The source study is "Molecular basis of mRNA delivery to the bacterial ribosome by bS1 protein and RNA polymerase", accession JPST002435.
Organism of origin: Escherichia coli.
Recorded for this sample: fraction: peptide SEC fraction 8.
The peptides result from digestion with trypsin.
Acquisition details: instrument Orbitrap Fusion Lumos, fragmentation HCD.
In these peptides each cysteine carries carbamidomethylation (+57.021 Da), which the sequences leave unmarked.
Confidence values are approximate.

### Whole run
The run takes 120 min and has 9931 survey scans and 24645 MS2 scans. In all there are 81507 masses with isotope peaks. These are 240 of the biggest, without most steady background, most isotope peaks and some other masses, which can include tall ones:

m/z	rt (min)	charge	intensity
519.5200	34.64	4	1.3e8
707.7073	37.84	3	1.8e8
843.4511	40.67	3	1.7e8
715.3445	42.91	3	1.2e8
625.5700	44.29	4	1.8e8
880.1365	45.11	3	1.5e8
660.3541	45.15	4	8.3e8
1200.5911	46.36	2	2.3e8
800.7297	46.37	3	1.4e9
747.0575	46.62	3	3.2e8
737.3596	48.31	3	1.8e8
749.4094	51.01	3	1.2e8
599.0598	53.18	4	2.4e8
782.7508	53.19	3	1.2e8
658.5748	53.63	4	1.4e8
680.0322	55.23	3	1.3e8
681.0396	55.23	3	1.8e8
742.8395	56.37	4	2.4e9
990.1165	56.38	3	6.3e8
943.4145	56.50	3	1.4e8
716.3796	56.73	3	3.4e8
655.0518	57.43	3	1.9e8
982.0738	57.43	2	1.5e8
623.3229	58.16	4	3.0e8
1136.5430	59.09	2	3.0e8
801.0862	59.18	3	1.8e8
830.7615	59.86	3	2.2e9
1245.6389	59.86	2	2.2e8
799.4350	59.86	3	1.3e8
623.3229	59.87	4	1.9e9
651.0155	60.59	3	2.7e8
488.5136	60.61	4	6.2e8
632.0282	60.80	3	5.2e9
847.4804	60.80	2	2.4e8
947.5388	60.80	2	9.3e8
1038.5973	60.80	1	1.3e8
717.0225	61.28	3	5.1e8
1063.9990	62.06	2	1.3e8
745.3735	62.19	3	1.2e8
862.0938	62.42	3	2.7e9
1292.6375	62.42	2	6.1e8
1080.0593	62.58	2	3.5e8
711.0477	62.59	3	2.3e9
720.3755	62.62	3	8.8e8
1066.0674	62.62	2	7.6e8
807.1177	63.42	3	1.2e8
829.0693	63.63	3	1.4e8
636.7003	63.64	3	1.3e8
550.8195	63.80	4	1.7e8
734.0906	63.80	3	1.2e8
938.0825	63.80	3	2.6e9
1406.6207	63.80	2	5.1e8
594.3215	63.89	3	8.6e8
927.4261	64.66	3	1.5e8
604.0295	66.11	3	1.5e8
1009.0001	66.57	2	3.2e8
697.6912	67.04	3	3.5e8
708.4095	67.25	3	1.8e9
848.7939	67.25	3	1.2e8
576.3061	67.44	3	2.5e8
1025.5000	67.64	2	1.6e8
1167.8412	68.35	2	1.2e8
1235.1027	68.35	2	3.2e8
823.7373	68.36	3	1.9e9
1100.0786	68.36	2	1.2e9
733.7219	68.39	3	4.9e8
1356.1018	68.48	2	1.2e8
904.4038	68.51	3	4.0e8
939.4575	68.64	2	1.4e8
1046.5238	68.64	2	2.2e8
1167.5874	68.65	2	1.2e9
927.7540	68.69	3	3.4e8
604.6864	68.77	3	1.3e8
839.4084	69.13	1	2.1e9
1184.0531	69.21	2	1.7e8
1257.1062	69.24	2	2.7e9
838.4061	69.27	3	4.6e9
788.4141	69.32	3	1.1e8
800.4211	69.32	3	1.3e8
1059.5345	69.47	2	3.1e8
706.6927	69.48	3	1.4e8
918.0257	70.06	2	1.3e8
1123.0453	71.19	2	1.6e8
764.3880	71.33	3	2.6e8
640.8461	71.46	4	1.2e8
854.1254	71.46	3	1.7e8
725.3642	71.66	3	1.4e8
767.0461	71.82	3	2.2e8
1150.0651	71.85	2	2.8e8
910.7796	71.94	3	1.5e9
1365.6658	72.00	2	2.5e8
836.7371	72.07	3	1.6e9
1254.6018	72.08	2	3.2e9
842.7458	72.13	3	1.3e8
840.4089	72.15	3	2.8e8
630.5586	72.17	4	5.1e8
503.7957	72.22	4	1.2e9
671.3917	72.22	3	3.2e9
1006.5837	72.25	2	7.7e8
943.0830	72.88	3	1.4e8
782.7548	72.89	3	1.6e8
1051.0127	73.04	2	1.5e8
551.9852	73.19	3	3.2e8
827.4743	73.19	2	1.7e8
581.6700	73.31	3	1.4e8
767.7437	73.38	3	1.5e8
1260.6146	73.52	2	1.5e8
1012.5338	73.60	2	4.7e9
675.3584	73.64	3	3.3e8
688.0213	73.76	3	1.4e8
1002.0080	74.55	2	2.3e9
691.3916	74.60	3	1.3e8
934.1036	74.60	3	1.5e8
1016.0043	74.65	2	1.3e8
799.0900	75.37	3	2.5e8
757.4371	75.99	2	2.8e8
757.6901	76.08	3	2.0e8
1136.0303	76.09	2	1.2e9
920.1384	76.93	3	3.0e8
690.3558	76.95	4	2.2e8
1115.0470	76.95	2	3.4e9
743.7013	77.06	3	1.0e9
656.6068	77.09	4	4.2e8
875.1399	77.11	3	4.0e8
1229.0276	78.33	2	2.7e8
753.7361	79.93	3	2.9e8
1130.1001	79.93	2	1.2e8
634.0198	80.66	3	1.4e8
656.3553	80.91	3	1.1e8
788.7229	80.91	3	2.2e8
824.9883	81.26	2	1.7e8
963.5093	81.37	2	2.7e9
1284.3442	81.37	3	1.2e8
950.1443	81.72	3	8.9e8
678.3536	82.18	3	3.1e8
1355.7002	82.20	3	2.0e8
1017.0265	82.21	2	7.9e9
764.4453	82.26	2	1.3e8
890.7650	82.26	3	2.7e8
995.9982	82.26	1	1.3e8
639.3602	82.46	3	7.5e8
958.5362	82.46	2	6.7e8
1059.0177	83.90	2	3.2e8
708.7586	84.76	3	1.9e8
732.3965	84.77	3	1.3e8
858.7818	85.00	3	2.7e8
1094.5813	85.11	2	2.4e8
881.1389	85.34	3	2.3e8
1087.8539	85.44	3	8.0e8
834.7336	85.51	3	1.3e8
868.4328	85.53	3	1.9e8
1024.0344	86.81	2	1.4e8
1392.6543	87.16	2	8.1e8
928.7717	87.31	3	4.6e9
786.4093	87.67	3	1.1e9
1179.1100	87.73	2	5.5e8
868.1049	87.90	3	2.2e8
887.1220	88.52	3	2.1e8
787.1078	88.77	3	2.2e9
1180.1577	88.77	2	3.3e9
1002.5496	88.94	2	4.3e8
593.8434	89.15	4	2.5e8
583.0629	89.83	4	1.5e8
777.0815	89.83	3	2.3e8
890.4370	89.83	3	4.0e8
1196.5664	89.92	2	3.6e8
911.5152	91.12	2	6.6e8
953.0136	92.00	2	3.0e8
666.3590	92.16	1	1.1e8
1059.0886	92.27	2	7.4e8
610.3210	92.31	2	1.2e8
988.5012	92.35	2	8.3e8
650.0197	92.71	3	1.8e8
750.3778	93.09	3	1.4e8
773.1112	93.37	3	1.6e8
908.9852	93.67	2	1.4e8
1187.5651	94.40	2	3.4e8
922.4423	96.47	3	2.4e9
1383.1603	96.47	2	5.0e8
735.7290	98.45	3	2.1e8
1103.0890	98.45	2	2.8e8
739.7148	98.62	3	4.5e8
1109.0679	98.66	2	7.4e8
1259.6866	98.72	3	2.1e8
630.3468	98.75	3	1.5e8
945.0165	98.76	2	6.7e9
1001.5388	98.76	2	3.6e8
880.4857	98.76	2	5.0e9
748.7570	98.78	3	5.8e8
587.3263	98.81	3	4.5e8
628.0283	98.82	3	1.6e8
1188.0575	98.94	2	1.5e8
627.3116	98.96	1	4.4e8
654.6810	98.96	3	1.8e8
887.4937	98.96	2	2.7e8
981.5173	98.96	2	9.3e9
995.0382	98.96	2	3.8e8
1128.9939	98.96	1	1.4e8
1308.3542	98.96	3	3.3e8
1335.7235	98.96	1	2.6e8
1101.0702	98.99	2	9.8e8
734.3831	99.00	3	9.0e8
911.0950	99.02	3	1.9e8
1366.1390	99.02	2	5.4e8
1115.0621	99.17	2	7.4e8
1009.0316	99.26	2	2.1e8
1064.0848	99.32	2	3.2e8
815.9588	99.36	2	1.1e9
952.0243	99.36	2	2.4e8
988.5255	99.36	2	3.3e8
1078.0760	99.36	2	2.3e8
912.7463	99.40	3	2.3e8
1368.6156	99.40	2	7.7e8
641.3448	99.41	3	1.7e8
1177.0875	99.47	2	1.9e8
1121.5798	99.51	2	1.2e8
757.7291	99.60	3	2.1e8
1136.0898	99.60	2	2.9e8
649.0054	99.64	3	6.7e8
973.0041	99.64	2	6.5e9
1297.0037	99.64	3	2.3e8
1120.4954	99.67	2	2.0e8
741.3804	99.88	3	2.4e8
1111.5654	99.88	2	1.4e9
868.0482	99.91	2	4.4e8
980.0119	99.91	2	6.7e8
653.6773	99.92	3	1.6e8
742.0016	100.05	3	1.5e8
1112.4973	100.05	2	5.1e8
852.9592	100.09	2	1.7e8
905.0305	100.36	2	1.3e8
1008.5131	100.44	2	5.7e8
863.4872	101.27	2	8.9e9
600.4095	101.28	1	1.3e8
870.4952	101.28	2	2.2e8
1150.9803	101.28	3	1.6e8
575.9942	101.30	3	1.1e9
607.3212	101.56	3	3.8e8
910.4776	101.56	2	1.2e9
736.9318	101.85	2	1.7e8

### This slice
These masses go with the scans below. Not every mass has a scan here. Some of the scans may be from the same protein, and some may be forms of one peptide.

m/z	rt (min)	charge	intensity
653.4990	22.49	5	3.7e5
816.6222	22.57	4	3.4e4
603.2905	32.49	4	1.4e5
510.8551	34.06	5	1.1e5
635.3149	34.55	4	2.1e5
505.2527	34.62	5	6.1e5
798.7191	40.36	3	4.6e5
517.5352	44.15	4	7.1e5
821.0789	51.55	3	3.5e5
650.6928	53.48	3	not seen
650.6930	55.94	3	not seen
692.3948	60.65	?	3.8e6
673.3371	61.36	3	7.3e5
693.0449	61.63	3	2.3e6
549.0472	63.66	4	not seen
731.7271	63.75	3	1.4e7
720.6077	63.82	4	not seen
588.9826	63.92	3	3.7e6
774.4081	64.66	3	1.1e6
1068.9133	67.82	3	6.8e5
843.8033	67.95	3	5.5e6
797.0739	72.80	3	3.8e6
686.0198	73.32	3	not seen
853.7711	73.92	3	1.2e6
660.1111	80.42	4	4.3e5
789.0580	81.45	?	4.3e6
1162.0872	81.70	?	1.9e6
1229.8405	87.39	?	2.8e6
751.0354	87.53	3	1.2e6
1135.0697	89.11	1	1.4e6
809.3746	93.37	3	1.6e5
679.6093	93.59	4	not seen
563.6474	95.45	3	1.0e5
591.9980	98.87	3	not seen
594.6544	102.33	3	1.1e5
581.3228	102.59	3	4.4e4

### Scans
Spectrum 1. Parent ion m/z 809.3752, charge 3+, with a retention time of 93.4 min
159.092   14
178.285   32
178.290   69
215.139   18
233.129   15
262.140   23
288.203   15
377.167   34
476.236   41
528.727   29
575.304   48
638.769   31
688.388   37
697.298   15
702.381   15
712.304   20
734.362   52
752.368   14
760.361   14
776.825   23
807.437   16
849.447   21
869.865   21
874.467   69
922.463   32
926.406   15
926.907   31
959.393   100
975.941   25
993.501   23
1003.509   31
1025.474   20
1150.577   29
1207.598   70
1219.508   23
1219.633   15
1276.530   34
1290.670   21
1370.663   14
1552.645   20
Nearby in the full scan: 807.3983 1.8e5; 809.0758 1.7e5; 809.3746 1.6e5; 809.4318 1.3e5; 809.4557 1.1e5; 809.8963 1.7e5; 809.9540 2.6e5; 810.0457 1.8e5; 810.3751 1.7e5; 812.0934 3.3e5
Candidates:
#1 AMHELDFDPYGFEWLVVDDK 0.99
Source protein: 1,4-alpha-glucan branching enzyme GlgB (glgB, Q8X6X6)
Peak identities:
mz,ion
159.092,imm W
262.140,y(2)+
377.167,y(3)+
476.236,y(4)+
528.727,b(9)++
575.304,y(5)+
638.769,b(11)++
688.388,y(6)+
697.298,b(6)+
712.304,b(12)++
734.362,y(12)++
776.825,b(13)++
869.865,b(14)++
874.467,y(7)+
926.406,b(15)++
926.907,b(15)++ iso1
959.393,b(8)+
975.941,b(16)++
1003.509,y(8)+
1025.474,b(17)++
1150.577,y(9)+
1207.598,y(10)+
1219.508,b(10)+
1276.530,b(11)+
1370.663,y(11)+
1552.645,b(13)+

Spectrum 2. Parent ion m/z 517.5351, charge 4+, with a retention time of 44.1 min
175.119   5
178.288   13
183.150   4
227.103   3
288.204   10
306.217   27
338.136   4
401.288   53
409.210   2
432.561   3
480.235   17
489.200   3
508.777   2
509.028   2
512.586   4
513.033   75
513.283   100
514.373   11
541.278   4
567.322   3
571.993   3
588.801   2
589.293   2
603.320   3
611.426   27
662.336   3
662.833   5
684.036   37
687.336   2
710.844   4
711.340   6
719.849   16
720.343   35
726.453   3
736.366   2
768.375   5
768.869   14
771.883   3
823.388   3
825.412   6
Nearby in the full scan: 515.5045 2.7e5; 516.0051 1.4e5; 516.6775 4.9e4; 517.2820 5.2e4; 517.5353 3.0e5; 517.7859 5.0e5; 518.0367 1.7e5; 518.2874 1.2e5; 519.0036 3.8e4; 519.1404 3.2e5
Candidates:
#1 QPEVKEEKPEFDPILLR 0.90
Source protein: DNA-directed RNA polymerase subunit alpha (rpoA, P0A7Z6)
Peak identities:
mz,ion
175.119,y(1)+
227.103,int(PE)
288.204,y(2)+
306.217,y(5)++
338.136,b(3)-NH3+
401.288,y(3)+
489.200,int(PEFD)
513.033,p-H2O++++
513.283,p-NH3++++
514.373,y(4)+
588.801,b(10)-H2O++
589.293,b(10)-NH3++
611.426,y(5)+
662.336,b(11)-H2O++
662.833,b(11)-NH3++
719.849,b(12)-H2O++
720.343,b(12)-NH3++
726.453,y(6)+
768.375,b(13)-H2O++
768.869,b(13)-NH3++
823.388,b(7)-NH3+
825.412,b(14)-NH3++

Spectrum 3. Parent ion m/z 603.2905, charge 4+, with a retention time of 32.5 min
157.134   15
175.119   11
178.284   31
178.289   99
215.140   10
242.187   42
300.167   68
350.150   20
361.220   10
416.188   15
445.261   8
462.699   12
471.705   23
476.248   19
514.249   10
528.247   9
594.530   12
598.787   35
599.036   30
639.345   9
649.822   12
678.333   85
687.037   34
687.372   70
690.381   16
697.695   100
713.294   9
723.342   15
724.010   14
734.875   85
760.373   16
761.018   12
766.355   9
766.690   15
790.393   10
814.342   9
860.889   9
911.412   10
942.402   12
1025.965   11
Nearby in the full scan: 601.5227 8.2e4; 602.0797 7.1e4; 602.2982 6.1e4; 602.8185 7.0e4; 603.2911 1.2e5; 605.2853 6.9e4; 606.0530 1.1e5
Candidates:
#1 LEEHGM(+15.99)TQLGENHDITLDVSR 0.99
Source protein: NADPH-dependent aldehyde reductase YqhD (yqhD, Q46856)
Peak identities:
mz,ion
175.119,y(1)+
215.140,a(2)+
361.220,y(3)+
462.699,b(8)-H2O++
471.705,b(8)++
476.248,y(4)+
528.247,b(9)++
598.787,p-H2O++++
599.036,p-NH3++++
649.822,y(11)++
678.333,y(12)++
690.381,y(6)+
713.294,b(6)+
723.342,y(19)+++
734.875,y(13)++
766.355,y(20)+++
766.690,y(20)+++ iso1
790.393,y(14)-NH3++
814.342,b(7)+
860.889,b(15)++
911.412,b(16)++
942.402,b(8)+

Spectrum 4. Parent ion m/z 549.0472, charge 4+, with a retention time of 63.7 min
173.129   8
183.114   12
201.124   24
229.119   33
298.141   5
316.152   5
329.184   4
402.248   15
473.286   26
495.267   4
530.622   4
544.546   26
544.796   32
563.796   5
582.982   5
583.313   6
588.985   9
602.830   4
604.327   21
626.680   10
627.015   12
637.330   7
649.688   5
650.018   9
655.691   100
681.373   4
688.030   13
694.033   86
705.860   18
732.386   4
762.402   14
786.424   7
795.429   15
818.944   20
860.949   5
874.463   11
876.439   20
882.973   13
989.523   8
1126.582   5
Candidates:
#1 LDSLQLLHFHLGSQMANIR 0.99
Source protein: Biosynthetic arginine decarboxylase (speA, P21170)
Peak identities:
mz,ion
201.124,a(2)+
229.119,b(2)+
298.141,b(3)-H2O+
316.152,b(3)+
329.184,int(SLQ)
402.248,y(3)+
473.286,y(4)+
495.267,y(9)++
530.622,b(14)+++
544.546,p-H2O++++
544.796,p-NH3++++
563.796,y(10)++
588.985,y(15)+++
602.830,b(10)++
604.327,y(5)+
626.680,y(16)+++
627.015,y(16)+++ iso1
637.330,y(11)++
655.691,y(17)+++
694.033,y(18)+++
705.860,y(12)++
732.386,y(6)+
762.402,y(13)++
786.424,b(14)-H2O++
795.429,b(14)++
818.944,y(14)++
860.949,b(15)++
874.463,y(15)-NH3++
876.439,y(8)+
882.973,y(15)++
989.523,y(9)+
1126.582,y(10)+

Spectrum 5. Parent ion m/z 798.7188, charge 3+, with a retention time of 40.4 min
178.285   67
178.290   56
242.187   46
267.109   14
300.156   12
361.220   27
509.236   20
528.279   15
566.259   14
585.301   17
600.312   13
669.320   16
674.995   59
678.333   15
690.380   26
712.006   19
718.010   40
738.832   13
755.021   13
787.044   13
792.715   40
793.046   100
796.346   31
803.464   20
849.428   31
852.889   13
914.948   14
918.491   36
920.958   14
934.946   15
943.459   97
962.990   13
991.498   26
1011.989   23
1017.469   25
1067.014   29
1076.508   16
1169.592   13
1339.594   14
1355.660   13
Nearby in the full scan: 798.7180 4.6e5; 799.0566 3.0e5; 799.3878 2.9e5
Against scan 3, the neutral mass is about 16.00 Da lighter. The peaks in common include that scan's y(3)+, y(6)+ and y(12)++. Shifted by that mass, divided by the ion's charge: that scan's b(15)++ to 852.889, y(19)+++ to 718.010.
Candidates:
#1 LEEHGMTQLGENHDITLDVSR 0.99
Source protein: NADPH-dependent aldehyde reductase YqhD (yqhD, Q46856)
Peak identities:
mz,ion
267.109,int(EH)
300.156,int(LGE)
361.220,y(3)+
509.236,b(4)+
528.279,y(9)++
566.259,b(5)+
585.301,y(10)++
674.995,y(18)+++
678.333,y(12)++
690.380,y(6)+
718.010,y(19)+++
738.832,b(13)++
792.715,p-H2O+++
793.046,p-NH3+++
796.346,b(14)++
803.464,y(7)+
849.428,y(15)++
852.889,b(15)++
914.948,y(16)++
918.491,y(8)+
934.946,y(17)-NH3++
943.459,y(17)++
1011.989,y(18)++
1017.469,b(18)++
1076.508,y(19)++
1169.592,y(10)+
1339.594,b(12)+
1355.660,y(12)+

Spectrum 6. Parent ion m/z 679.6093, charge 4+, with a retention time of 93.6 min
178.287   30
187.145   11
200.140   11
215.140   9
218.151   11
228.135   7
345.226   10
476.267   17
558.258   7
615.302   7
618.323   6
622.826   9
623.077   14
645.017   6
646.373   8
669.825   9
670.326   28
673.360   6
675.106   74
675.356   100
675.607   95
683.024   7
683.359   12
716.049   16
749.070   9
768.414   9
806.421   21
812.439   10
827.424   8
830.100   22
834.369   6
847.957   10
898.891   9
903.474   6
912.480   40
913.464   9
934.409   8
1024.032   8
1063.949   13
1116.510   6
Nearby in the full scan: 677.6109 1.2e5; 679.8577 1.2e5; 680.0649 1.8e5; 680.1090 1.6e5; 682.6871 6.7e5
Candidates: no peptide assigned

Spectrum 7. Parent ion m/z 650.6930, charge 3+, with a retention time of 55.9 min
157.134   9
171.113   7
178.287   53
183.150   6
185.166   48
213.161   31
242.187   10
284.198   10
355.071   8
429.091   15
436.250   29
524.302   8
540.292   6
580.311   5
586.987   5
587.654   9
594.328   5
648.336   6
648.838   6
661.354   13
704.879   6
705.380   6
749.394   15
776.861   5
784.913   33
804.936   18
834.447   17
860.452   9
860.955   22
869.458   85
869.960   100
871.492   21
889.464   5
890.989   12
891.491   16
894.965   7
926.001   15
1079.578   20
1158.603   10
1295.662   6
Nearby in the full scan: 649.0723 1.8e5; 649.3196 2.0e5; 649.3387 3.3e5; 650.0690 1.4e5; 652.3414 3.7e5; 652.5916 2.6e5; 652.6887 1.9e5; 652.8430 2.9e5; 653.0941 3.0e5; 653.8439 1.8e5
Candidates:
#1 VIESLIHSGE(+14.02)PLGLEAGSK 0.40
Source protein: Biosynthetic arginine decarboxylase (speA, P21170), if the peptide is right
Peak identities:
mz,ion
171.113,int(LG)
185.166,a(2)+
213.161,b(2)+
284.198,int(LGL)
436.250,y(9)++
540.292,b(10)++
648.336,y(13)++
648.838,y(13)++ iso1
661.354,y(7)+
704.879,y(14)++
705.380,y(14)++ iso1
804.936,y(16)++
860.452,y(17)-H2O++
869.458,y(17)++
869.960,y(17)++ iso1
871.492,y(9)+
926.001,y(18)++
1079.578,b(10)+
1158.603,y(12)+
1295.662,y(13)+

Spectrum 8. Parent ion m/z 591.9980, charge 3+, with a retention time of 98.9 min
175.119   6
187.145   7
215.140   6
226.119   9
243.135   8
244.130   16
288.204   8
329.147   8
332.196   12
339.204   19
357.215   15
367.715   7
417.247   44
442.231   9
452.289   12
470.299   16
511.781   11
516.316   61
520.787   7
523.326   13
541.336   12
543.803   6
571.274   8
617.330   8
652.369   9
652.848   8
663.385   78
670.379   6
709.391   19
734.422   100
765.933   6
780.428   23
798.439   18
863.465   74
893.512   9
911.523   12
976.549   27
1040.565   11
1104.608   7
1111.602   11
Candidates: not identified

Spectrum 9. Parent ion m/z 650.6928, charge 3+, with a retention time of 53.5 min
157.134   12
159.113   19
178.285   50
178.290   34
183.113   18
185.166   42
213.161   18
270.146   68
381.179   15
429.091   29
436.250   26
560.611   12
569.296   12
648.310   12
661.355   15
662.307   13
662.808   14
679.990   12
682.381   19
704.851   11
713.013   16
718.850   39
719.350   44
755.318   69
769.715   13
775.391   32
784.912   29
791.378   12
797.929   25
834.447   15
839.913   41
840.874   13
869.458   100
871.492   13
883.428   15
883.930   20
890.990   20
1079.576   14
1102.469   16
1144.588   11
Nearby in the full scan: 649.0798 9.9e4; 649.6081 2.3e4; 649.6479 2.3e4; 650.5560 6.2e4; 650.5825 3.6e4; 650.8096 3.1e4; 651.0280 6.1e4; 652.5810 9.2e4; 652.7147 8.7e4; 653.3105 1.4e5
Candidates:
#1 VIE(+14.02)SLIHSGEPLGLEAGSK 0.40
Source protein: Biosynthetic arginine decarboxylase (speA, P21170), if the peptide is right
Peak identities:
mz,ion
185.166,a(2)+
213.161,b(2)+
436.250,y(9)++
661.355,y(7)+
797.929,y(16)++
869.458,y(17)++
871.492,y(9)+
1079.576,b(10)+
1144.588,y(12)+

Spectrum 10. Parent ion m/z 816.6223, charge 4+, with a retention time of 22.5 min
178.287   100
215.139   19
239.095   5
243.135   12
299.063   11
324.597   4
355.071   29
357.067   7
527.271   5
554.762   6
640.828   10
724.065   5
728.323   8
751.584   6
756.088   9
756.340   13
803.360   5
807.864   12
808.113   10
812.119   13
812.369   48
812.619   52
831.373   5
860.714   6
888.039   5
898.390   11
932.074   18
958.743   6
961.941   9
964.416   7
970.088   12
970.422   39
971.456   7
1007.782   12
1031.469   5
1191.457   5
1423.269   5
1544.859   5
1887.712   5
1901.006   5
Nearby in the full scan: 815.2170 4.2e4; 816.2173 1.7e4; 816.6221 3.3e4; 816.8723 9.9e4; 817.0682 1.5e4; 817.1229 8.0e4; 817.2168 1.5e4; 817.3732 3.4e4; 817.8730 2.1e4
Candidates:
#1 EILNTDSMHYHGSNAGNGGTVHSDEIASHGR 0.90
Source protein: 1,4-alpha-glucan branching enzyme GlgB (glgB, Q8X6X6)
Peak identities:
mz,ion
215.139,a(2)+
243.135,b(2)+
527.271,y(5)+
554.762,y(10)++
756.088,y(29)++++
756.340,b(7)-NH3+
812.119,p-H2O++++
812.369,p-NH3++++
812.619,p-NH3++++ iso1
898.390,y(26)+++
932.074,y(27)+++
961.941,y(20)++
970.088,y(28)+++
970.422,y(28)+++ iso1
971.456,y(9)+
1007.782,y(29)+++

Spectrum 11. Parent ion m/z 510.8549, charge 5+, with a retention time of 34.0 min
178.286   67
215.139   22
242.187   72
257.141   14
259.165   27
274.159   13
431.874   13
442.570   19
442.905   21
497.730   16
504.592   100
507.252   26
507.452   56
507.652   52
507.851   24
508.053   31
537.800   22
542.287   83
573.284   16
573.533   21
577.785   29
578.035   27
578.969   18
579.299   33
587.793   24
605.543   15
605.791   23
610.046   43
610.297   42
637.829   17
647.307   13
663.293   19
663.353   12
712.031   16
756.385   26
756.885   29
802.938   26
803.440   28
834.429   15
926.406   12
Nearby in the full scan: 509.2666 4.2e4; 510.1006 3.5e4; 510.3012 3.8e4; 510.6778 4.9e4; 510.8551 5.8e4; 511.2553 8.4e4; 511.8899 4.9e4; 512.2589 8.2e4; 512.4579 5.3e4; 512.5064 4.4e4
Candidates:
#1 LEEHGMTQLGENHDITLDVSRR 0.60
Source protein: NADPH-dependent aldehyde reductase YqhD (yqhD, Q46856), if the peptide is right
Peak identities:
mz,ion
215.139,a(2)+
259.165,y(4)++
442.570,y(11)+++
442.905,y(11)+++ iso1
504.592,y(13)+++
507.252,p-H2O^5
507.452,p-NH3^5
507.652,p-NH3^5 iso1
507.851,p-NH3^5 iso2
508.053,p-NH3^5 iso3
537.800,y(9)++
542.287,y(14)+++
663.353,y(11)++
756.385,y(13)++
756.885,y(13)++ iso1
926.406,b(8)+

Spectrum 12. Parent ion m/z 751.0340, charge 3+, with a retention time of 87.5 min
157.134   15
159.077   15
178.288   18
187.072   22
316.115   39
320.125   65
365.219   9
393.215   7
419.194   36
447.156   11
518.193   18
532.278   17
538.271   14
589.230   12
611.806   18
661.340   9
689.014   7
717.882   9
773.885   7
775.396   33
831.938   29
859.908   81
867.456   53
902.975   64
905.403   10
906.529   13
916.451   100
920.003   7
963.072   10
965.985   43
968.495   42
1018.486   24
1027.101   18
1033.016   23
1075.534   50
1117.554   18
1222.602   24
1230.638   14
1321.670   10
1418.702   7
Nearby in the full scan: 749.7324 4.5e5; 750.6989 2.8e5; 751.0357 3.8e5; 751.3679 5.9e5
Candidates:
#1 DAEMAALDIVFPQYGFAQHK 0.99
Source protein: Ribonuclease HII (rnhB, Q8X8X6)
Peak identities:
mz,ion
159.077,a(2)+
187.072,b(2)+
316.115,b(3)+
447.156,b(4)+
518.193,b(5)+
538.271,y(9)++
589.230,b(6)+
611.806,y(10)++
661.340,y(11)++
689.014,y(18)+++
717.882,y(12)++
775.396,y(13)++
831.938,y(14)++
867.456,y(15)++
902.975,y(16)++
968.495,y(17)++
1033.016,y(18)++
1075.534,y(9)+
1222.602,y(10)+
1321.670,y(11)+

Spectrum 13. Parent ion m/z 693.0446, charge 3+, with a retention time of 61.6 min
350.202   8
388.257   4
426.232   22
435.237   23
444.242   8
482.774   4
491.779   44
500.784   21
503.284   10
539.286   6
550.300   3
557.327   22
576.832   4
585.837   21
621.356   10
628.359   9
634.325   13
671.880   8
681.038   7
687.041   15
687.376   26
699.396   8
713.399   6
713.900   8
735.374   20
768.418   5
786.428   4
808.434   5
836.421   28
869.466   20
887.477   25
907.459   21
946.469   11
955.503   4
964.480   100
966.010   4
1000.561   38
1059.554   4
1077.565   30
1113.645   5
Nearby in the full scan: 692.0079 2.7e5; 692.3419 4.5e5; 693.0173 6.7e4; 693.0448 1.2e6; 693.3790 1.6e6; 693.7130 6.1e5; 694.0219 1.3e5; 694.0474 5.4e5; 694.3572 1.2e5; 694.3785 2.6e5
Candidates:
#1 RQPFVASTLLGATTMDQLK 0.99
Source protein: Protein tas (tas, P0A9T4)
Peak identities:
mz,ion
350.202,b(6)++
388.257,y(3)+
435.237,b(8)-H2O++
444.242,b(8)++
491.779,b(9)-H2O++
500.784,b(9)++
503.284,y(4)+
539.286,y(10)++
557.327,b(10)++
576.832,b(11)-H2O++
585.837,b(11)++
621.356,b(12)++
628.359,b(5)+
634.325,y(5)+
671.880,b(13)++
687.041,p-H2O+++
687.376,p-NH3+++
699.396,b(6)+
713.399,b(14)-H2O++
713.900,b(14)-H2O++ iso1
735.374,y(6)+
768.418,b(7)-H2O+
786.428,b(7)+
836.421,y(7)+
869.466,b(8)-H2O+
887.477,b(8)+
907.459,y(8)+
946.469,y(9)-H2O+
964.480,y(9)+
966.010,b(18)++
1000.561,b(9)+
1059.554,y(10)-H2O+
1077.565,y(10)+
1113.645,b(10)+

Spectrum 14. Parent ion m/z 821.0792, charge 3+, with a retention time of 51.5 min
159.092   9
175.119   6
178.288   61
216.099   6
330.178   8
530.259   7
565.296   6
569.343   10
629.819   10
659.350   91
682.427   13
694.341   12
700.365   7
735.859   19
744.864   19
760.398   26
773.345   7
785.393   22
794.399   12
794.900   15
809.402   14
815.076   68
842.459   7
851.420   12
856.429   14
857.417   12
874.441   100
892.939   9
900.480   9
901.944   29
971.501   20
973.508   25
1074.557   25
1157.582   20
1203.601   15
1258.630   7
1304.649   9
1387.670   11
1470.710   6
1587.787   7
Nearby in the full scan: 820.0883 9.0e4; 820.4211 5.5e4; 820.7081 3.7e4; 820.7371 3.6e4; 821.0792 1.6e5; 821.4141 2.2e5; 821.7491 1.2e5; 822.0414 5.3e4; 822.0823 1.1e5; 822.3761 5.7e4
Candidates:
#1 LREAVLCEWTETVNTPSAQTR 0.99
Source protein: Nitrite reductase (NADH) large subunit (nirB, P08201)
Peak identities:
mz,ion
159.092,imm W
175.119,y(1)+
216.099,int(NT)
330.178,y(6)++
569.343,b(5)+
629.819,b(10)++
659.350,y(6)+
682.427,b(6)+
694.341,b(11)++
735.859,b(12)-H2O++
744.864,b(12)++
760.398,y(7)+
785.393,b(13)-H2O++
794.399,b(13)++
794.900,b(13)++ iso1
815.076,p-H2O+++
842.459,b(7)+
851.420,b(14)++
856.429,y(8)-H2O+
857.417,y(8)-NH3+
874.441,y(8)+
892.939,b(15)-H2O++
901.944,b(15)++
971.501,b(8)+
973.508,y(9)+
1074.557,y(10)+
1157.582,b(9)+
1203.601,y(11)+
1258.630,b(10)+
1304.649,y(12)+
1387.670,b(11)+
1470.710,b(12)-H2O+
1587.787,b(13)+

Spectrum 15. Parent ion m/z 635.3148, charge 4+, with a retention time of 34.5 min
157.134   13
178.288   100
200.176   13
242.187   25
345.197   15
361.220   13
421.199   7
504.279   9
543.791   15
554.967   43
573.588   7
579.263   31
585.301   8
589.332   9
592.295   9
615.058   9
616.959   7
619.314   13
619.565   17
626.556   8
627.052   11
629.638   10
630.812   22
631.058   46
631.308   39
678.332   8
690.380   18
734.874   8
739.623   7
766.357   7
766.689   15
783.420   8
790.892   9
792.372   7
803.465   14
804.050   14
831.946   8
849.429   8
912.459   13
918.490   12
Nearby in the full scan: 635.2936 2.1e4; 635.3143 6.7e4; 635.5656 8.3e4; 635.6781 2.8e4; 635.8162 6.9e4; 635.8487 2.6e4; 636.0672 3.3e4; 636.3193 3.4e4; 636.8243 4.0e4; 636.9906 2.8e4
Against scan 3, this peptide measures about 128.10 Da heavier. Shared peaks include that scan's y(3)+, y(6)+, y(12)++, y(13)++ and y(20)+++. Shifted by that mass, divided by the ion's charge: scan 3's b(9)++ to 592.295 (b(10)++ here).
Candidates:
#1 KLEEHGM(+15.99)TQLGENHDITLDVSR 0.99
Source protein: NADPH-dependent aldehyde reductase YqhD (yqhD, Q46856)
Peak identities:
mz,ion
242.187,b(2)+
361.220,y(3)+
421.199,b(7)++
579.263,b(15)+++
585.301,y(10)++
589.332,y(5)+
592.295,b(10)++
616.959,b(16)+++
619.314,p-CH4SO++++
619.565,p-CH4SO++++ iso1
630.812,p-H2O++++
631.058,p-NH3++++
631.308,p-NH3++++ iso1
678.332,y(12)++
690.380,y(6)+
734.874,y(13)++
766.357,y(20)+++
766.689,y(20)+++ iso1
803.465,y(7)+
804.050,y(21)+++
849.429,y(15)++
918.490,y(8)+

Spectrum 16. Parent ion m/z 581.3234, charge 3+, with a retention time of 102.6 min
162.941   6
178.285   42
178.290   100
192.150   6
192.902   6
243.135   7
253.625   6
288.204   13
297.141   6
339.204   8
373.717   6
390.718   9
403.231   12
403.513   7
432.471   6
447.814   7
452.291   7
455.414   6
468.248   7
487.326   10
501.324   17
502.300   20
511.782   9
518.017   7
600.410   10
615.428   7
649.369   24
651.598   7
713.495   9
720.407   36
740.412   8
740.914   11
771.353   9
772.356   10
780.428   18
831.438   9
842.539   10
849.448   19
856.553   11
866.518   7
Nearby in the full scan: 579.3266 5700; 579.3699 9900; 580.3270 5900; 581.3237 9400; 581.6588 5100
Candidates:
#1 AAT(-18.01)ILAEQLEAFVDLR 0.65
#2 AATILAE(-18.01)QLEAFVDLR 0.20
The peaks do not settle the modification site.
Source protein: DNA-directed RNA polymerase subunit alpha (rpoA, P0A7Z6)
Peak identities (top candidate):
mz,ion
288.204,y(2)+
339.204,b(4)+
403.231,y(3)+
452.291,b(5)+
502.300,y(4)+
649.369,y(5)+
720.407,y(6)+
780.428,b(8)+
831.438,y(7)-H2O+
849.448,y(7)+

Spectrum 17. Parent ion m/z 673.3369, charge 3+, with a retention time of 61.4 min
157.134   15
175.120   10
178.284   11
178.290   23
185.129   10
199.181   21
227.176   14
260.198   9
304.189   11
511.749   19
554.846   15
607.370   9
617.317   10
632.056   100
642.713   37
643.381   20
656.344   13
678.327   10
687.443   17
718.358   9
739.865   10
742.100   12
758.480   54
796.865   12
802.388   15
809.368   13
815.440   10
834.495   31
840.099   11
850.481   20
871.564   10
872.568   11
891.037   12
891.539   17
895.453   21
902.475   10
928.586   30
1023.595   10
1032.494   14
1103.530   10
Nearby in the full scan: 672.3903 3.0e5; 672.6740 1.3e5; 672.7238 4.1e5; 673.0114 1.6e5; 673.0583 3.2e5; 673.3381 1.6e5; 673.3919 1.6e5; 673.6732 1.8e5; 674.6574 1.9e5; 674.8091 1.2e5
Candidates:
#1 PMSMELLLAGCTTTVTHR 0.90
Source protein: Bifunctional protein FolD (folD, Q8XCT6)
Peak identities:
mz,ion
175.120,y(1)+
656.344,y(12)-H2O++
802.388,b(7)+
815.440,y(7)+
895.453,y(16)++
1032.494,y(9)+
1103.530,y(10)+

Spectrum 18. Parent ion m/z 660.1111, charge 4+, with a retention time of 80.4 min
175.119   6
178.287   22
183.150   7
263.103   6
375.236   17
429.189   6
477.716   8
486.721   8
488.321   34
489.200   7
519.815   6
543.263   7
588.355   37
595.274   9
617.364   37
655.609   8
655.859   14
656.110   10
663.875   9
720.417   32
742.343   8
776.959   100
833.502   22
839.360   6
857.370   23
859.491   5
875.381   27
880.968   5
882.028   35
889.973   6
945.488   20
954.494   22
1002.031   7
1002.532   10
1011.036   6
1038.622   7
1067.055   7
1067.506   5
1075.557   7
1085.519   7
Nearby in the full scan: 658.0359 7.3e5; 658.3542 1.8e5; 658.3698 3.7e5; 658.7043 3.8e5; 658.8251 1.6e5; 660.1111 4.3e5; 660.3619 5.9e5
Candidates: no peptide assigned

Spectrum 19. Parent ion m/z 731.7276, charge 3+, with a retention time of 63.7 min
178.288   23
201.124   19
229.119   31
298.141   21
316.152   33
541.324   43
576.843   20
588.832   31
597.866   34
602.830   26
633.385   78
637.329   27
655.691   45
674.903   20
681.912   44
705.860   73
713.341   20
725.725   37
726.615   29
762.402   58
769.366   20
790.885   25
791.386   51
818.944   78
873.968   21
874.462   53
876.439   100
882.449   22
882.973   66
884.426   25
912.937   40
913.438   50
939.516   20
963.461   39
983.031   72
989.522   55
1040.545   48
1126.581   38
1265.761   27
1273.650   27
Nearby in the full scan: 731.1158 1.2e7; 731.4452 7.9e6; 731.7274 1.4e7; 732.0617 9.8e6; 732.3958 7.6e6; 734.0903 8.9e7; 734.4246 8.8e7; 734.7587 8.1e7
The same neutral mass as scan 4, at another charge and at about the same time. Recurring here: scan 4's y(9)+, y(10)+, y(11)++, y(12)++, y(13)++, y(14)++, y(15)++ and y(17)+++.
Candidates:
#1 LDSLQLLHFHLGSQMANIR 0.99
Source protein: Biosynthetic arginine decarboxylase (speA, P21170)
Peak identities:
mz,ion
201.124,a(2)+
229.119,b(2)+
298.141,b(3)-H2O+
316.152,b(3)+
602.830,b(10)++
637.329,y(11)++
655.691,y(17)+++
705.860,y(12)++
725.725,p-H2O+++
762.402,y(13)++
818.944,y(14)++
873.968,y(15)-H2O++
874.462,y(15)-NH3++
876.439,y(8)+
882.973,y(15)++
939.516,y(16)++
983.031,y(17)++
989.522,y(9)+
1040.545,y(18)++
1126.581,y(10)+
1273.650,y(11)+

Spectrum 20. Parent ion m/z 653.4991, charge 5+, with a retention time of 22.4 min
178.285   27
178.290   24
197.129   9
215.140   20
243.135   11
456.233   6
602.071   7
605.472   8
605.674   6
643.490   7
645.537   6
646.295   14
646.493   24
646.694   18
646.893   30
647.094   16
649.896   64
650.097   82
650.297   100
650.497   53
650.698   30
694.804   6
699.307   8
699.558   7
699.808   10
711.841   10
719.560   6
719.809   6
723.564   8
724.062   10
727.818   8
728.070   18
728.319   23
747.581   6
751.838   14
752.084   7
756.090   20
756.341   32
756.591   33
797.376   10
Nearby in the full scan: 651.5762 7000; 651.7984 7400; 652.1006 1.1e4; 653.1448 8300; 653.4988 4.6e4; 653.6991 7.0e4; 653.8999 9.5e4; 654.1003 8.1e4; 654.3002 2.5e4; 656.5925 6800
Candidates:
#1 EILNTDSMHYHGSNAGNGGTVHSDEIASHGR 0.60
Source protein: 1,4-alpha-glucan branching enzyme GlgB (glgB, Q8X6X6), if the peptide is right
Peak identities:
mz,ion
215.140,a(2)+
243.135,b(2)+
456.233,y(4)+
649.896,p-H2O^5
650.097,p-NH3^5
650.297,p-NH3^5 iso1
650.497,p-NH3^5 iso2
650.698,p-NH3^5 iso3
699.808,b(12)++
711.841,y(14)++
756.341,b(7)-NH3+
797.376,y(16)++

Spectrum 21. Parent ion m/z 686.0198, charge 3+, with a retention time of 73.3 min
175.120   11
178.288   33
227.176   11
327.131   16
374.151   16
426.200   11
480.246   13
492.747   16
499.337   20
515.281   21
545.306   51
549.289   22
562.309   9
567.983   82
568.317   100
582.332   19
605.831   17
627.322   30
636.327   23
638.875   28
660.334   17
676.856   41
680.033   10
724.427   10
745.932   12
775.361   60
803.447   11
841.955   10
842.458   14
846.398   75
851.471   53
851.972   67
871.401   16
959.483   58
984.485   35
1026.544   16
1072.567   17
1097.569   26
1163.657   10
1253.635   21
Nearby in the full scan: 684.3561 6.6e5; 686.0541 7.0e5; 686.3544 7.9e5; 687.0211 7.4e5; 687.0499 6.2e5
Candidates:
#1 NMQPGETLLIIADDPATTR 0.99
Source protein: Sulfur carrier protein TusA (tusA, P0A892)
Peak identities:
mz,ion
175.120,y(1)+
374.151,b(3)+
480.246,y(9)++
545.306,y(5)+
660.334,y(6)+
775.361,y(7)+
841.955,y(16)++
842.458,y(16)++ iso1
846.398,y(8)+
871.401,b(8)+
959.483,y(9)+
984.485,b(9)+
1072.567,y(10)+
1097.569,b(10)+

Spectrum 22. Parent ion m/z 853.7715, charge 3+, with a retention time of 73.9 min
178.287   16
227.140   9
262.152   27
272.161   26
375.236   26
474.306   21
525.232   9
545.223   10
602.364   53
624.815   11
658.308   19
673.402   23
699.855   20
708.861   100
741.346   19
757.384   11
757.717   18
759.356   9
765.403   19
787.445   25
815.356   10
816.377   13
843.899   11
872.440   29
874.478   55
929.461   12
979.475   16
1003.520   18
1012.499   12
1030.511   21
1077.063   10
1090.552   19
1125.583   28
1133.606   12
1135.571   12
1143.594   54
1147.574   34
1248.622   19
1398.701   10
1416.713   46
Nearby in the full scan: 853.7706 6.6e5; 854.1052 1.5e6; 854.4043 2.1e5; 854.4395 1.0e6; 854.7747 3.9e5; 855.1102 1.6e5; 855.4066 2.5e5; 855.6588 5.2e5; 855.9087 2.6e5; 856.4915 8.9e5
Candidates:
#1 SAIPMGCVLTLPATGSESNAGAVISR 0.99
Source protein: NADPH-dependent aldehyde reductase YqhD (yqhD, Q46856)
Peak identities:
mz,ion
262.152,y(2)+
272.161,b(3)+
375.236,y(3)+
474.306,y(4)+
545.223,int(PMGCV)
602.364,y(6)+
624.815,y(13)++
658.308,int(PMGCVL)
673.402,y(7)+
699.855,y(15)-H2O++
708.861,y(15)++
765.403,y(16)++
787.445,y(8)+
816.377,b(8)+
874.478,y(9)+
929.461,b(9)+
1003.520,y(10)+
1012.499,b(10)-H2O+
1030.511,b(10)+
1090.552,y(11)+
1125.583,b(11)-H2O+
1135.571,y(23)-H2O++
1143.594,b(11)+
1147.574,y(12)+
1248.622,y(13)+
1398.701,y(15)-H2O+
1416.713,y(15)+

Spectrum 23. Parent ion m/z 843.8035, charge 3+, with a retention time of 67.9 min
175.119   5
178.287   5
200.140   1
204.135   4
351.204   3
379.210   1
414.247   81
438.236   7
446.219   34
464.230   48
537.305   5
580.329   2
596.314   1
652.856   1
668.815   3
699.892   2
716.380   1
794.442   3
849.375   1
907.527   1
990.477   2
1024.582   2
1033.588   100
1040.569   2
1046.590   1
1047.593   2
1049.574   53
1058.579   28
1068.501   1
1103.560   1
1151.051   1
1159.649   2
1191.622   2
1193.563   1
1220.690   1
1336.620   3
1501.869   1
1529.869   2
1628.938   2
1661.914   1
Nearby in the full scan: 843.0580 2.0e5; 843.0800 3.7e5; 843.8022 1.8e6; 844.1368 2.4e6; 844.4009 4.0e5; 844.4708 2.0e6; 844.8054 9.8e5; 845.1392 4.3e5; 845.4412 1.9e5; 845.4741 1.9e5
Candidates: none found

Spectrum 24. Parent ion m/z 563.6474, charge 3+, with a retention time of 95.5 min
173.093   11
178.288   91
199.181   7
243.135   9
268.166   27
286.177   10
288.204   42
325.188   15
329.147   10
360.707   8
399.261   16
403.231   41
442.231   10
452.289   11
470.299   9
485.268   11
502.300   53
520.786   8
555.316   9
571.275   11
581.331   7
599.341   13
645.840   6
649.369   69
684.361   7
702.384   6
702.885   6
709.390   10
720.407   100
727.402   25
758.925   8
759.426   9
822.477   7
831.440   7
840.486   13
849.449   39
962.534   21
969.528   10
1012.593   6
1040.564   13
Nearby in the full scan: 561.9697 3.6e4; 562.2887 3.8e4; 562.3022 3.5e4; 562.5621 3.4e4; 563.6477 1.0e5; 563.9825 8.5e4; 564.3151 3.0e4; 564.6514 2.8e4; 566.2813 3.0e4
Candidates:
#1 ATILAEQLEAFVDLR 0.99
Source protein: DNA-directed RNA polymerase subunit alpha (rpoA, P0A7Z6)
Peak identities:
mz,ion
173.093,b(2)+
243.135,int(LE)
268.166,b(3)-H2O+
286.177,b(3)+
288.204,y(2)+
325.188,y(5)++
329.147,int(AEQ)
360.707,y(6)++
399.261,b(4)+
403.231,y(3)+
442.231,int(LAEQ)
452.289,b(5)-H2O+
470.299,b(5)+
485.268,y(4)-NH3+
502.300,y(4)+
581.331,b(6)-H2O+
599.341,b(6)+
645.840,y(11)++
649.369,y(5)+
702.384,y(12)++
702.885,y(12)++ iso1
709.390,b(7)-H2O+
720.407,y(6)+
727.402,b(7)+
758.925,y(13)++
759.426,y(13)++ iso1
822.477,b(8)-H2O+
831.440,y(7)-H2O+
840.486,b(8)+
849.449,y(7)+
962.534,y(8)+
969.528,b(9)+
1040.564,b(10)+

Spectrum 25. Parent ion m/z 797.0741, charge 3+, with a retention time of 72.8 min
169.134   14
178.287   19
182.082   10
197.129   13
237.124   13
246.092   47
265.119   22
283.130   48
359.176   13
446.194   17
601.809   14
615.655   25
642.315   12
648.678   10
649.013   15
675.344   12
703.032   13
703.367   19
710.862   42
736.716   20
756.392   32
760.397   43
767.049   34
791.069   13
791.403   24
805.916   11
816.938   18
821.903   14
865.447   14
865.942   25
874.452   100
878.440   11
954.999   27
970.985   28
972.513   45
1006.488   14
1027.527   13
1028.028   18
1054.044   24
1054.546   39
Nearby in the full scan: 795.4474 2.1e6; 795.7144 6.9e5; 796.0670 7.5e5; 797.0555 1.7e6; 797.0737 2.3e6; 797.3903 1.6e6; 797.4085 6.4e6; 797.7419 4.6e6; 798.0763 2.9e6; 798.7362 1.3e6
Candidates:
#1 QAFHSAHVQPVFAVLDPVYTY 0.98
Source protein: NADPH-dependent aldehyde reductase YqhD (yqhD, Q46856)
Peak identities:
mz,ion
169.134,int(PV-CO)
182.082,y(1)+
197.129,int(PV)
265.119,y(2)-H2O+
283.130,y(2)+
446.194,y(3)+
601.809,b(11)++
642.315,y(5)+
675.344,b(12)++
710.862,b(13)++
760.397,b(14)++
791.069,p-H2O+++
791.403,p-NH3+++
816.938,b(15)++
865.447,b(16)-H2O++
865.942,b(16)-NH3++
874.452,b(16)++
972.513,b(18)++
1006.488,b(9)+
1054.044,b(19)++
1054.546,b(19)++ iso1

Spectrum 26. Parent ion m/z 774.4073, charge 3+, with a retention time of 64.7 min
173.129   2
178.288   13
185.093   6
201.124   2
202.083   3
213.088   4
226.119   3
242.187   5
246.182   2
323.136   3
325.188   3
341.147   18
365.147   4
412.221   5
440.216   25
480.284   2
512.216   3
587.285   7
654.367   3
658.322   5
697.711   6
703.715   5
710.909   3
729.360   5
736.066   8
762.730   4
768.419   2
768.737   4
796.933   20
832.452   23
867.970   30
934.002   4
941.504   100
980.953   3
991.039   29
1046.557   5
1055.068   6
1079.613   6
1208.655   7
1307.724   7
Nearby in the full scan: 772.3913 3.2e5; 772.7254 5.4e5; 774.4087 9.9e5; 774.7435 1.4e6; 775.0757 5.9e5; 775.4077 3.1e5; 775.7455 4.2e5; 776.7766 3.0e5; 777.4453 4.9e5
Candidates:
#1 DPQVFAAGDIVEGDKTVVYAVK 0.99
Source protein: NAD-dependent dihydropyrimidine dehydrogenase subunit PreT (preT, P76440)
Peak identities:
mz,ion
173.129,int(TV-CO)
185.093,a(2)+
201.124,int(TV)
213.088,b(2)+
226.119,int(PQ)
246.182,y(2)+
323.136,b(3)-H2O+
325.188,int(PQV)
341.147,b(3)+
412.221,a(4)+
440.216,b(4)+
480.284,y(4)+
587.285,b(5)+
654.367,y(12)++
658.322,b(6)+
703.715,y(20)+++
710.909,y(13)++
729.360,b(7)+
736.066,y(21)+++
768.419,y(14)++
768.737,p-NH3+++
796.933,y(15)++
832.452,y(16)++
867.970,y(17)++
941.504,y(18)++
991.039,y(19)++
1046.557,y(20)-NH3++
1055.068,y(20)++
1079.613,y(10)+
1208.655,y(11)+
1307.724,y(12)+

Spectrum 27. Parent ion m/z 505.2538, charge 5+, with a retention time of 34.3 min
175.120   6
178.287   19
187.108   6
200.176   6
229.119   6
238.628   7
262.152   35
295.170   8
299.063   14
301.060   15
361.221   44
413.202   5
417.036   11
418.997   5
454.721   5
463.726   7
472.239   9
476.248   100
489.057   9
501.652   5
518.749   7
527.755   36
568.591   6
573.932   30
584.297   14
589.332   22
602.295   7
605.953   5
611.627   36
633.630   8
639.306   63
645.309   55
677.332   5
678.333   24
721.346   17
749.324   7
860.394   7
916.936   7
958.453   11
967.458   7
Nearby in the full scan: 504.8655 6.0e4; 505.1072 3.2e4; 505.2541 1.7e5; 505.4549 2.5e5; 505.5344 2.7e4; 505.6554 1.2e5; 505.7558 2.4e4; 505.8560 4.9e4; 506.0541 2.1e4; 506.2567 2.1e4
Compared with scan 15, the neutral mass is about 16.00 Da lighter. Recurring here: that scan's y(3)+, y(5)+ and y(12)++. Shifted by that mass, divided by the ion's charge: that scan's b(7)++ to 413.202, b(10)++ to 584.297, b(15)+++ to 573.932, b(16)+++ to 611.627.
Candidates:
#1 KLEEHGMTQLGENHDITLDVSR 0.99
Source protein: NADPH-dependent aldehyde reductase YqhD (yqhD, Q46856)
Peak identities:
mz,ion
175.120,y(1)+
187.108,int(VS)
229.119,int(DI)
238.628,y(4)++
262.152,y(2)+
295.170,y(5)++
361.221,y(3)+
413.202,b(7)++
454.721,b(8)-H2O++
463.726,b(8)++
476.248,y(4)+
501.652,p-H2O^5
518.749,b(9)-H2O++
527.755,b(9)++
573.932,b(15)+++
584.297,b(10)++
589.332,y(5)+
611.627,b(16)+++
645.309,b(17)+++
677.332,b(12)++
678.333,y(12)++
721.346,b(19)+++
860.394,b(15)++
916.936,b(16)++
958.453,b(17)-H2O++
967.458,b(17)++

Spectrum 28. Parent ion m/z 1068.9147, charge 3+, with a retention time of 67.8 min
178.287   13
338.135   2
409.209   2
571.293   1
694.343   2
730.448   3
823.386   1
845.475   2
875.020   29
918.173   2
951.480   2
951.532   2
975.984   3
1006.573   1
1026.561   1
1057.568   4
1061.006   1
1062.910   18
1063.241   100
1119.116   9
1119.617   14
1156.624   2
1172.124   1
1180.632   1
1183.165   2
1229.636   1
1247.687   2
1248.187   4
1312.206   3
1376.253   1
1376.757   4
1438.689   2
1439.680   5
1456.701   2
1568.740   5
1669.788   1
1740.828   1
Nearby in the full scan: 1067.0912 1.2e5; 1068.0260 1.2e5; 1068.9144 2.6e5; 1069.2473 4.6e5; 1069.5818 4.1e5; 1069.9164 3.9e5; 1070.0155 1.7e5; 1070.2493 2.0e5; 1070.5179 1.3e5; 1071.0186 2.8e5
Candidates:
#1 QPEVKEEKPEFDPILLRPVDDLELTVR 0.90
Source protein: DNA-directed RNA polymerase subunit alpha (rpoA, P0A7Z6)
Peak identities:
mz,ion
338.135,b(3)-NH3+
694.343,b(6)-NH3+
730.448,y(6)+
823.386,b(7)-NH3+
845.475,y(7)+
875.020,y(15)++
951.480,b(8)-NH3+
1062.910,p-H2O+++
1063.241,p-NH3+++
1119.116,y(19)++
1119.617,y(19)++ iso1
1156.624,y(10)+
1172.124,b(20)-NH3++
1180.632,b(20)++
1183.165,y(20)++
1229.636,b(21)-NH3++
1247.687,y(21)++
1248.187,y(21)++ iso1
1312.206,y(22)++
1376.253,y(23)++
1438.689,b(12)-H2O+
1439.680,b(12)-NH3+
1456.701,b(12)+

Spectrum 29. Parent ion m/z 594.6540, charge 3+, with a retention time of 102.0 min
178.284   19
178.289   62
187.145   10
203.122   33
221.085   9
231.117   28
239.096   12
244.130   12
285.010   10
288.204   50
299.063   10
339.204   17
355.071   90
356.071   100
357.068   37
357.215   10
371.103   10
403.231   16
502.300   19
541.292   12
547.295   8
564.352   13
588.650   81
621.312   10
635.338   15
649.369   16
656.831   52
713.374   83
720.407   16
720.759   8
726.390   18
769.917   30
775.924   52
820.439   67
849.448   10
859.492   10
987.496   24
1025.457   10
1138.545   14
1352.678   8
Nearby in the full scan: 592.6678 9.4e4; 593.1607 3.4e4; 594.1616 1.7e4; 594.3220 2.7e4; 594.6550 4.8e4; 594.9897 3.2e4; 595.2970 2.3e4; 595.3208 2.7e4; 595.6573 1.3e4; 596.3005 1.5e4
Compared with scan 24, the neutral mass is about 93.02 Da heavier. Shared peaks include that scan's y(2)+, y(3)+, y(4)+, y(5)+, y(6)+ and y(7)+.
Candidates:
#1 AATILAEQLEAFVDLR with a sodium ion in place of a proton (+21.982 Da); the site is not settled 0.90
Source protein: DNA-directed RNA polymerase subunit alpha (rpoA, P0A7Z6)
Peak identities:
mz,ion
244.130,b(3)+
288.204,y(2)+
339.204,b(4)-H2O+
357.215,b(4)+
403.231,y(3)+
502.300,y(4)+
547.295,y(14)+++
588.650,p-H2O+++
621.312,y(10)++
649.369,y(5)+
656.831,y(11)++
713.374,y(12)++
720.407,y(6)+
769.917,y(13)++
820.439,y(14)++
849.448,y(7)+

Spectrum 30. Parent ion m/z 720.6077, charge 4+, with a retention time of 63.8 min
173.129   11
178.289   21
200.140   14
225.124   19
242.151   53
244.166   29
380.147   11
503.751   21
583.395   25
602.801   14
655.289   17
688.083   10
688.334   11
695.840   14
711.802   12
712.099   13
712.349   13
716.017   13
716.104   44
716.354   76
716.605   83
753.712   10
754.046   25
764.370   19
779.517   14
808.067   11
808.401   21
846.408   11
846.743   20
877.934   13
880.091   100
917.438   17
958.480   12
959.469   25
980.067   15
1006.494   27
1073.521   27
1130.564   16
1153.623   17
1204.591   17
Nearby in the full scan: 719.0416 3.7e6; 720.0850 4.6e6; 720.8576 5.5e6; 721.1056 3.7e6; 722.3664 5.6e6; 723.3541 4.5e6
Candidates:
#1 LQTDYLDLYQVHWPQRPTNCFGK 0.90
Source protein: Protein tas (tas, P0A9T4)
Peak identities:
mz,ion
225.124,b(2)-NH3+
242.151,b(2)+
380.147,int(TDY)
602.801,y(10)++
695.840,y(11)++
716.017,y(17)+++
716.104,p-H2O++++
716.354,p-NH3++++
716.605,p-NH3++++ iso1
753.712,y(18)+++
754.046,y(18)+++ iso1
764.370,y(12)++
808.067,y(19)+++
808.401,y(19)+++ iso1
846.408,y(20)+++
846.743,y(20)+++ iso1
877.934,y(14)++
880.091,y(21)+++
959.469,y(15)++
1073.521,y(17)++
1204.591,y(10)+
Apparently also in the isolation window: RLVITPVDGSDPYEEMIPK [z=3] - y(2)+ 244.166, b(5)+ 583.395, b(7)+ 779.517, y(8)+ 1006.494, b(11)+ 1153.623

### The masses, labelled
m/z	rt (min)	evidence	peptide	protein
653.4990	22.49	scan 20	EILNTDSMHYHGSNAGNGGTVHSDEIASHGR (uncertain)	glgB, if the peptide is right
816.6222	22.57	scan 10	EILNTDSMHYHGSNAGNGGTVHSDEIASHGR	glgB
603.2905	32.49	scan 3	LEEHGM(+15.99)TQLGENHDITLDVSR	yqhD
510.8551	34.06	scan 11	LEEHGMTQLGENHDITLDVSRR (uncertain)	yqhD, if the peptide is right
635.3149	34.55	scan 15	KLEEHGM(+15.99)TQLGENHDITLDVSR	yqhD
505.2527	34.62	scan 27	KLEEHGMTQLGENHDITLDVSR	yqhD
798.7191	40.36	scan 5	LEEHGMTQLGENHDITLDVSR	yqhD
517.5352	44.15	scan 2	QPEVKEEKPEFDPILLR	rpoA
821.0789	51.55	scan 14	LREAVLCEWTETVNTPSAQTR	nirB
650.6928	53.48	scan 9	VIE(+14.02)SLIHSGEPLGLEAGSK (only a guess)	speA, if the peptide is right
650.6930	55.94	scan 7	VIESLIHSGE(+14.02)PLGLEAGSK (only a guess)	speA, if the peptide is right
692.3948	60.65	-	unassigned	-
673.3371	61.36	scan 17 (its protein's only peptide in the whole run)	PMSMELLLAGCTTTVTHR	folD (rests on one peptide)
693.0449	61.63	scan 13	RQPFVASTLLGATTMDQLK	tas
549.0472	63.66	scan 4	LDSLQLLHFHLGSQMANIR	speA
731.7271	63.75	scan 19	LDSLQLLHFHLGSQMANIR	speA
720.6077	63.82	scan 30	LQTDYLDLYQVHWPQRPTNCFGK	tas
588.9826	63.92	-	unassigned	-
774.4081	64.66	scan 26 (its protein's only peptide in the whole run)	DPQVFAAGDIVEGDKTVVYAVK	preT (rests on one peptide)
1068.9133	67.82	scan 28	QPEVKEEKPEFDPILLRPVDDLELTVR	rpoA
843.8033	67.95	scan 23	unassigned	-
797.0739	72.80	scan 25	QAFHSAHVQPVFAVLDPVYTY	yqhD
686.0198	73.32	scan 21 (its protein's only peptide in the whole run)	NMQPGETLLIIADDPATTR	tusA (rests on one peptide)
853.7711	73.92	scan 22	SAIPMGCVLTLPATGSESNAGAVISR	yqhD
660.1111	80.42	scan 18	unassigned	-
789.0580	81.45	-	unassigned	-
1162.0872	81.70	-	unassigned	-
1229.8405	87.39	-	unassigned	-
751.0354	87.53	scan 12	DAEMAALDIVFPQYGFAQHK	rnhB
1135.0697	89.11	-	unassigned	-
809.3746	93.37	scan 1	AMHELDFDPYGFEWLVVDDK	glgB
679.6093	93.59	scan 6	unassigned	-
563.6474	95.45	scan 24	ATILAEQLEAFVDLR	rpoA
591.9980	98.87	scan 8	unassigned	-
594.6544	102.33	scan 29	AATILAEQLEAFVDLR and a sodium ion in place of a proton (+21.982 Da), position not fixed by the fragments	rpoA
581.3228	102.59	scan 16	AAT(-18.01)ILAEQLEAFVDLR (site uncertain)	rpoA

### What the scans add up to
- Scans 1 and 10: 2 peptides of 1,4-alpha-glucan branching enzyme GlgB (glgB, Q8X6X6). These scans cover residues 615-634 and 677-707 of its 728 residues. Scan 20 may belong here too.
- Scans 2, 16, 24, 28 and 29: 4 peptides of DNA-directed RNA polymerase subunit alpha (rpoA, P0A7Z6). These scans cover residues 220-235 and 239-265 of its 329 residues.
- Scans 3, 5, 15, 22, 25 and 27: 4 peptides of NADPH-dependent aldehyde reductase YqhD (yqhD, Q46856). These scans cover residues 129-154, 161-181 and 359-380 of its 387 residues. Scan 11 may belong here too.
- Scans 13 and 30: 2 peptides of Protein tas (tas, P0A9T4). These scans cover residues 121-143 and 298-316 of its 346 residues.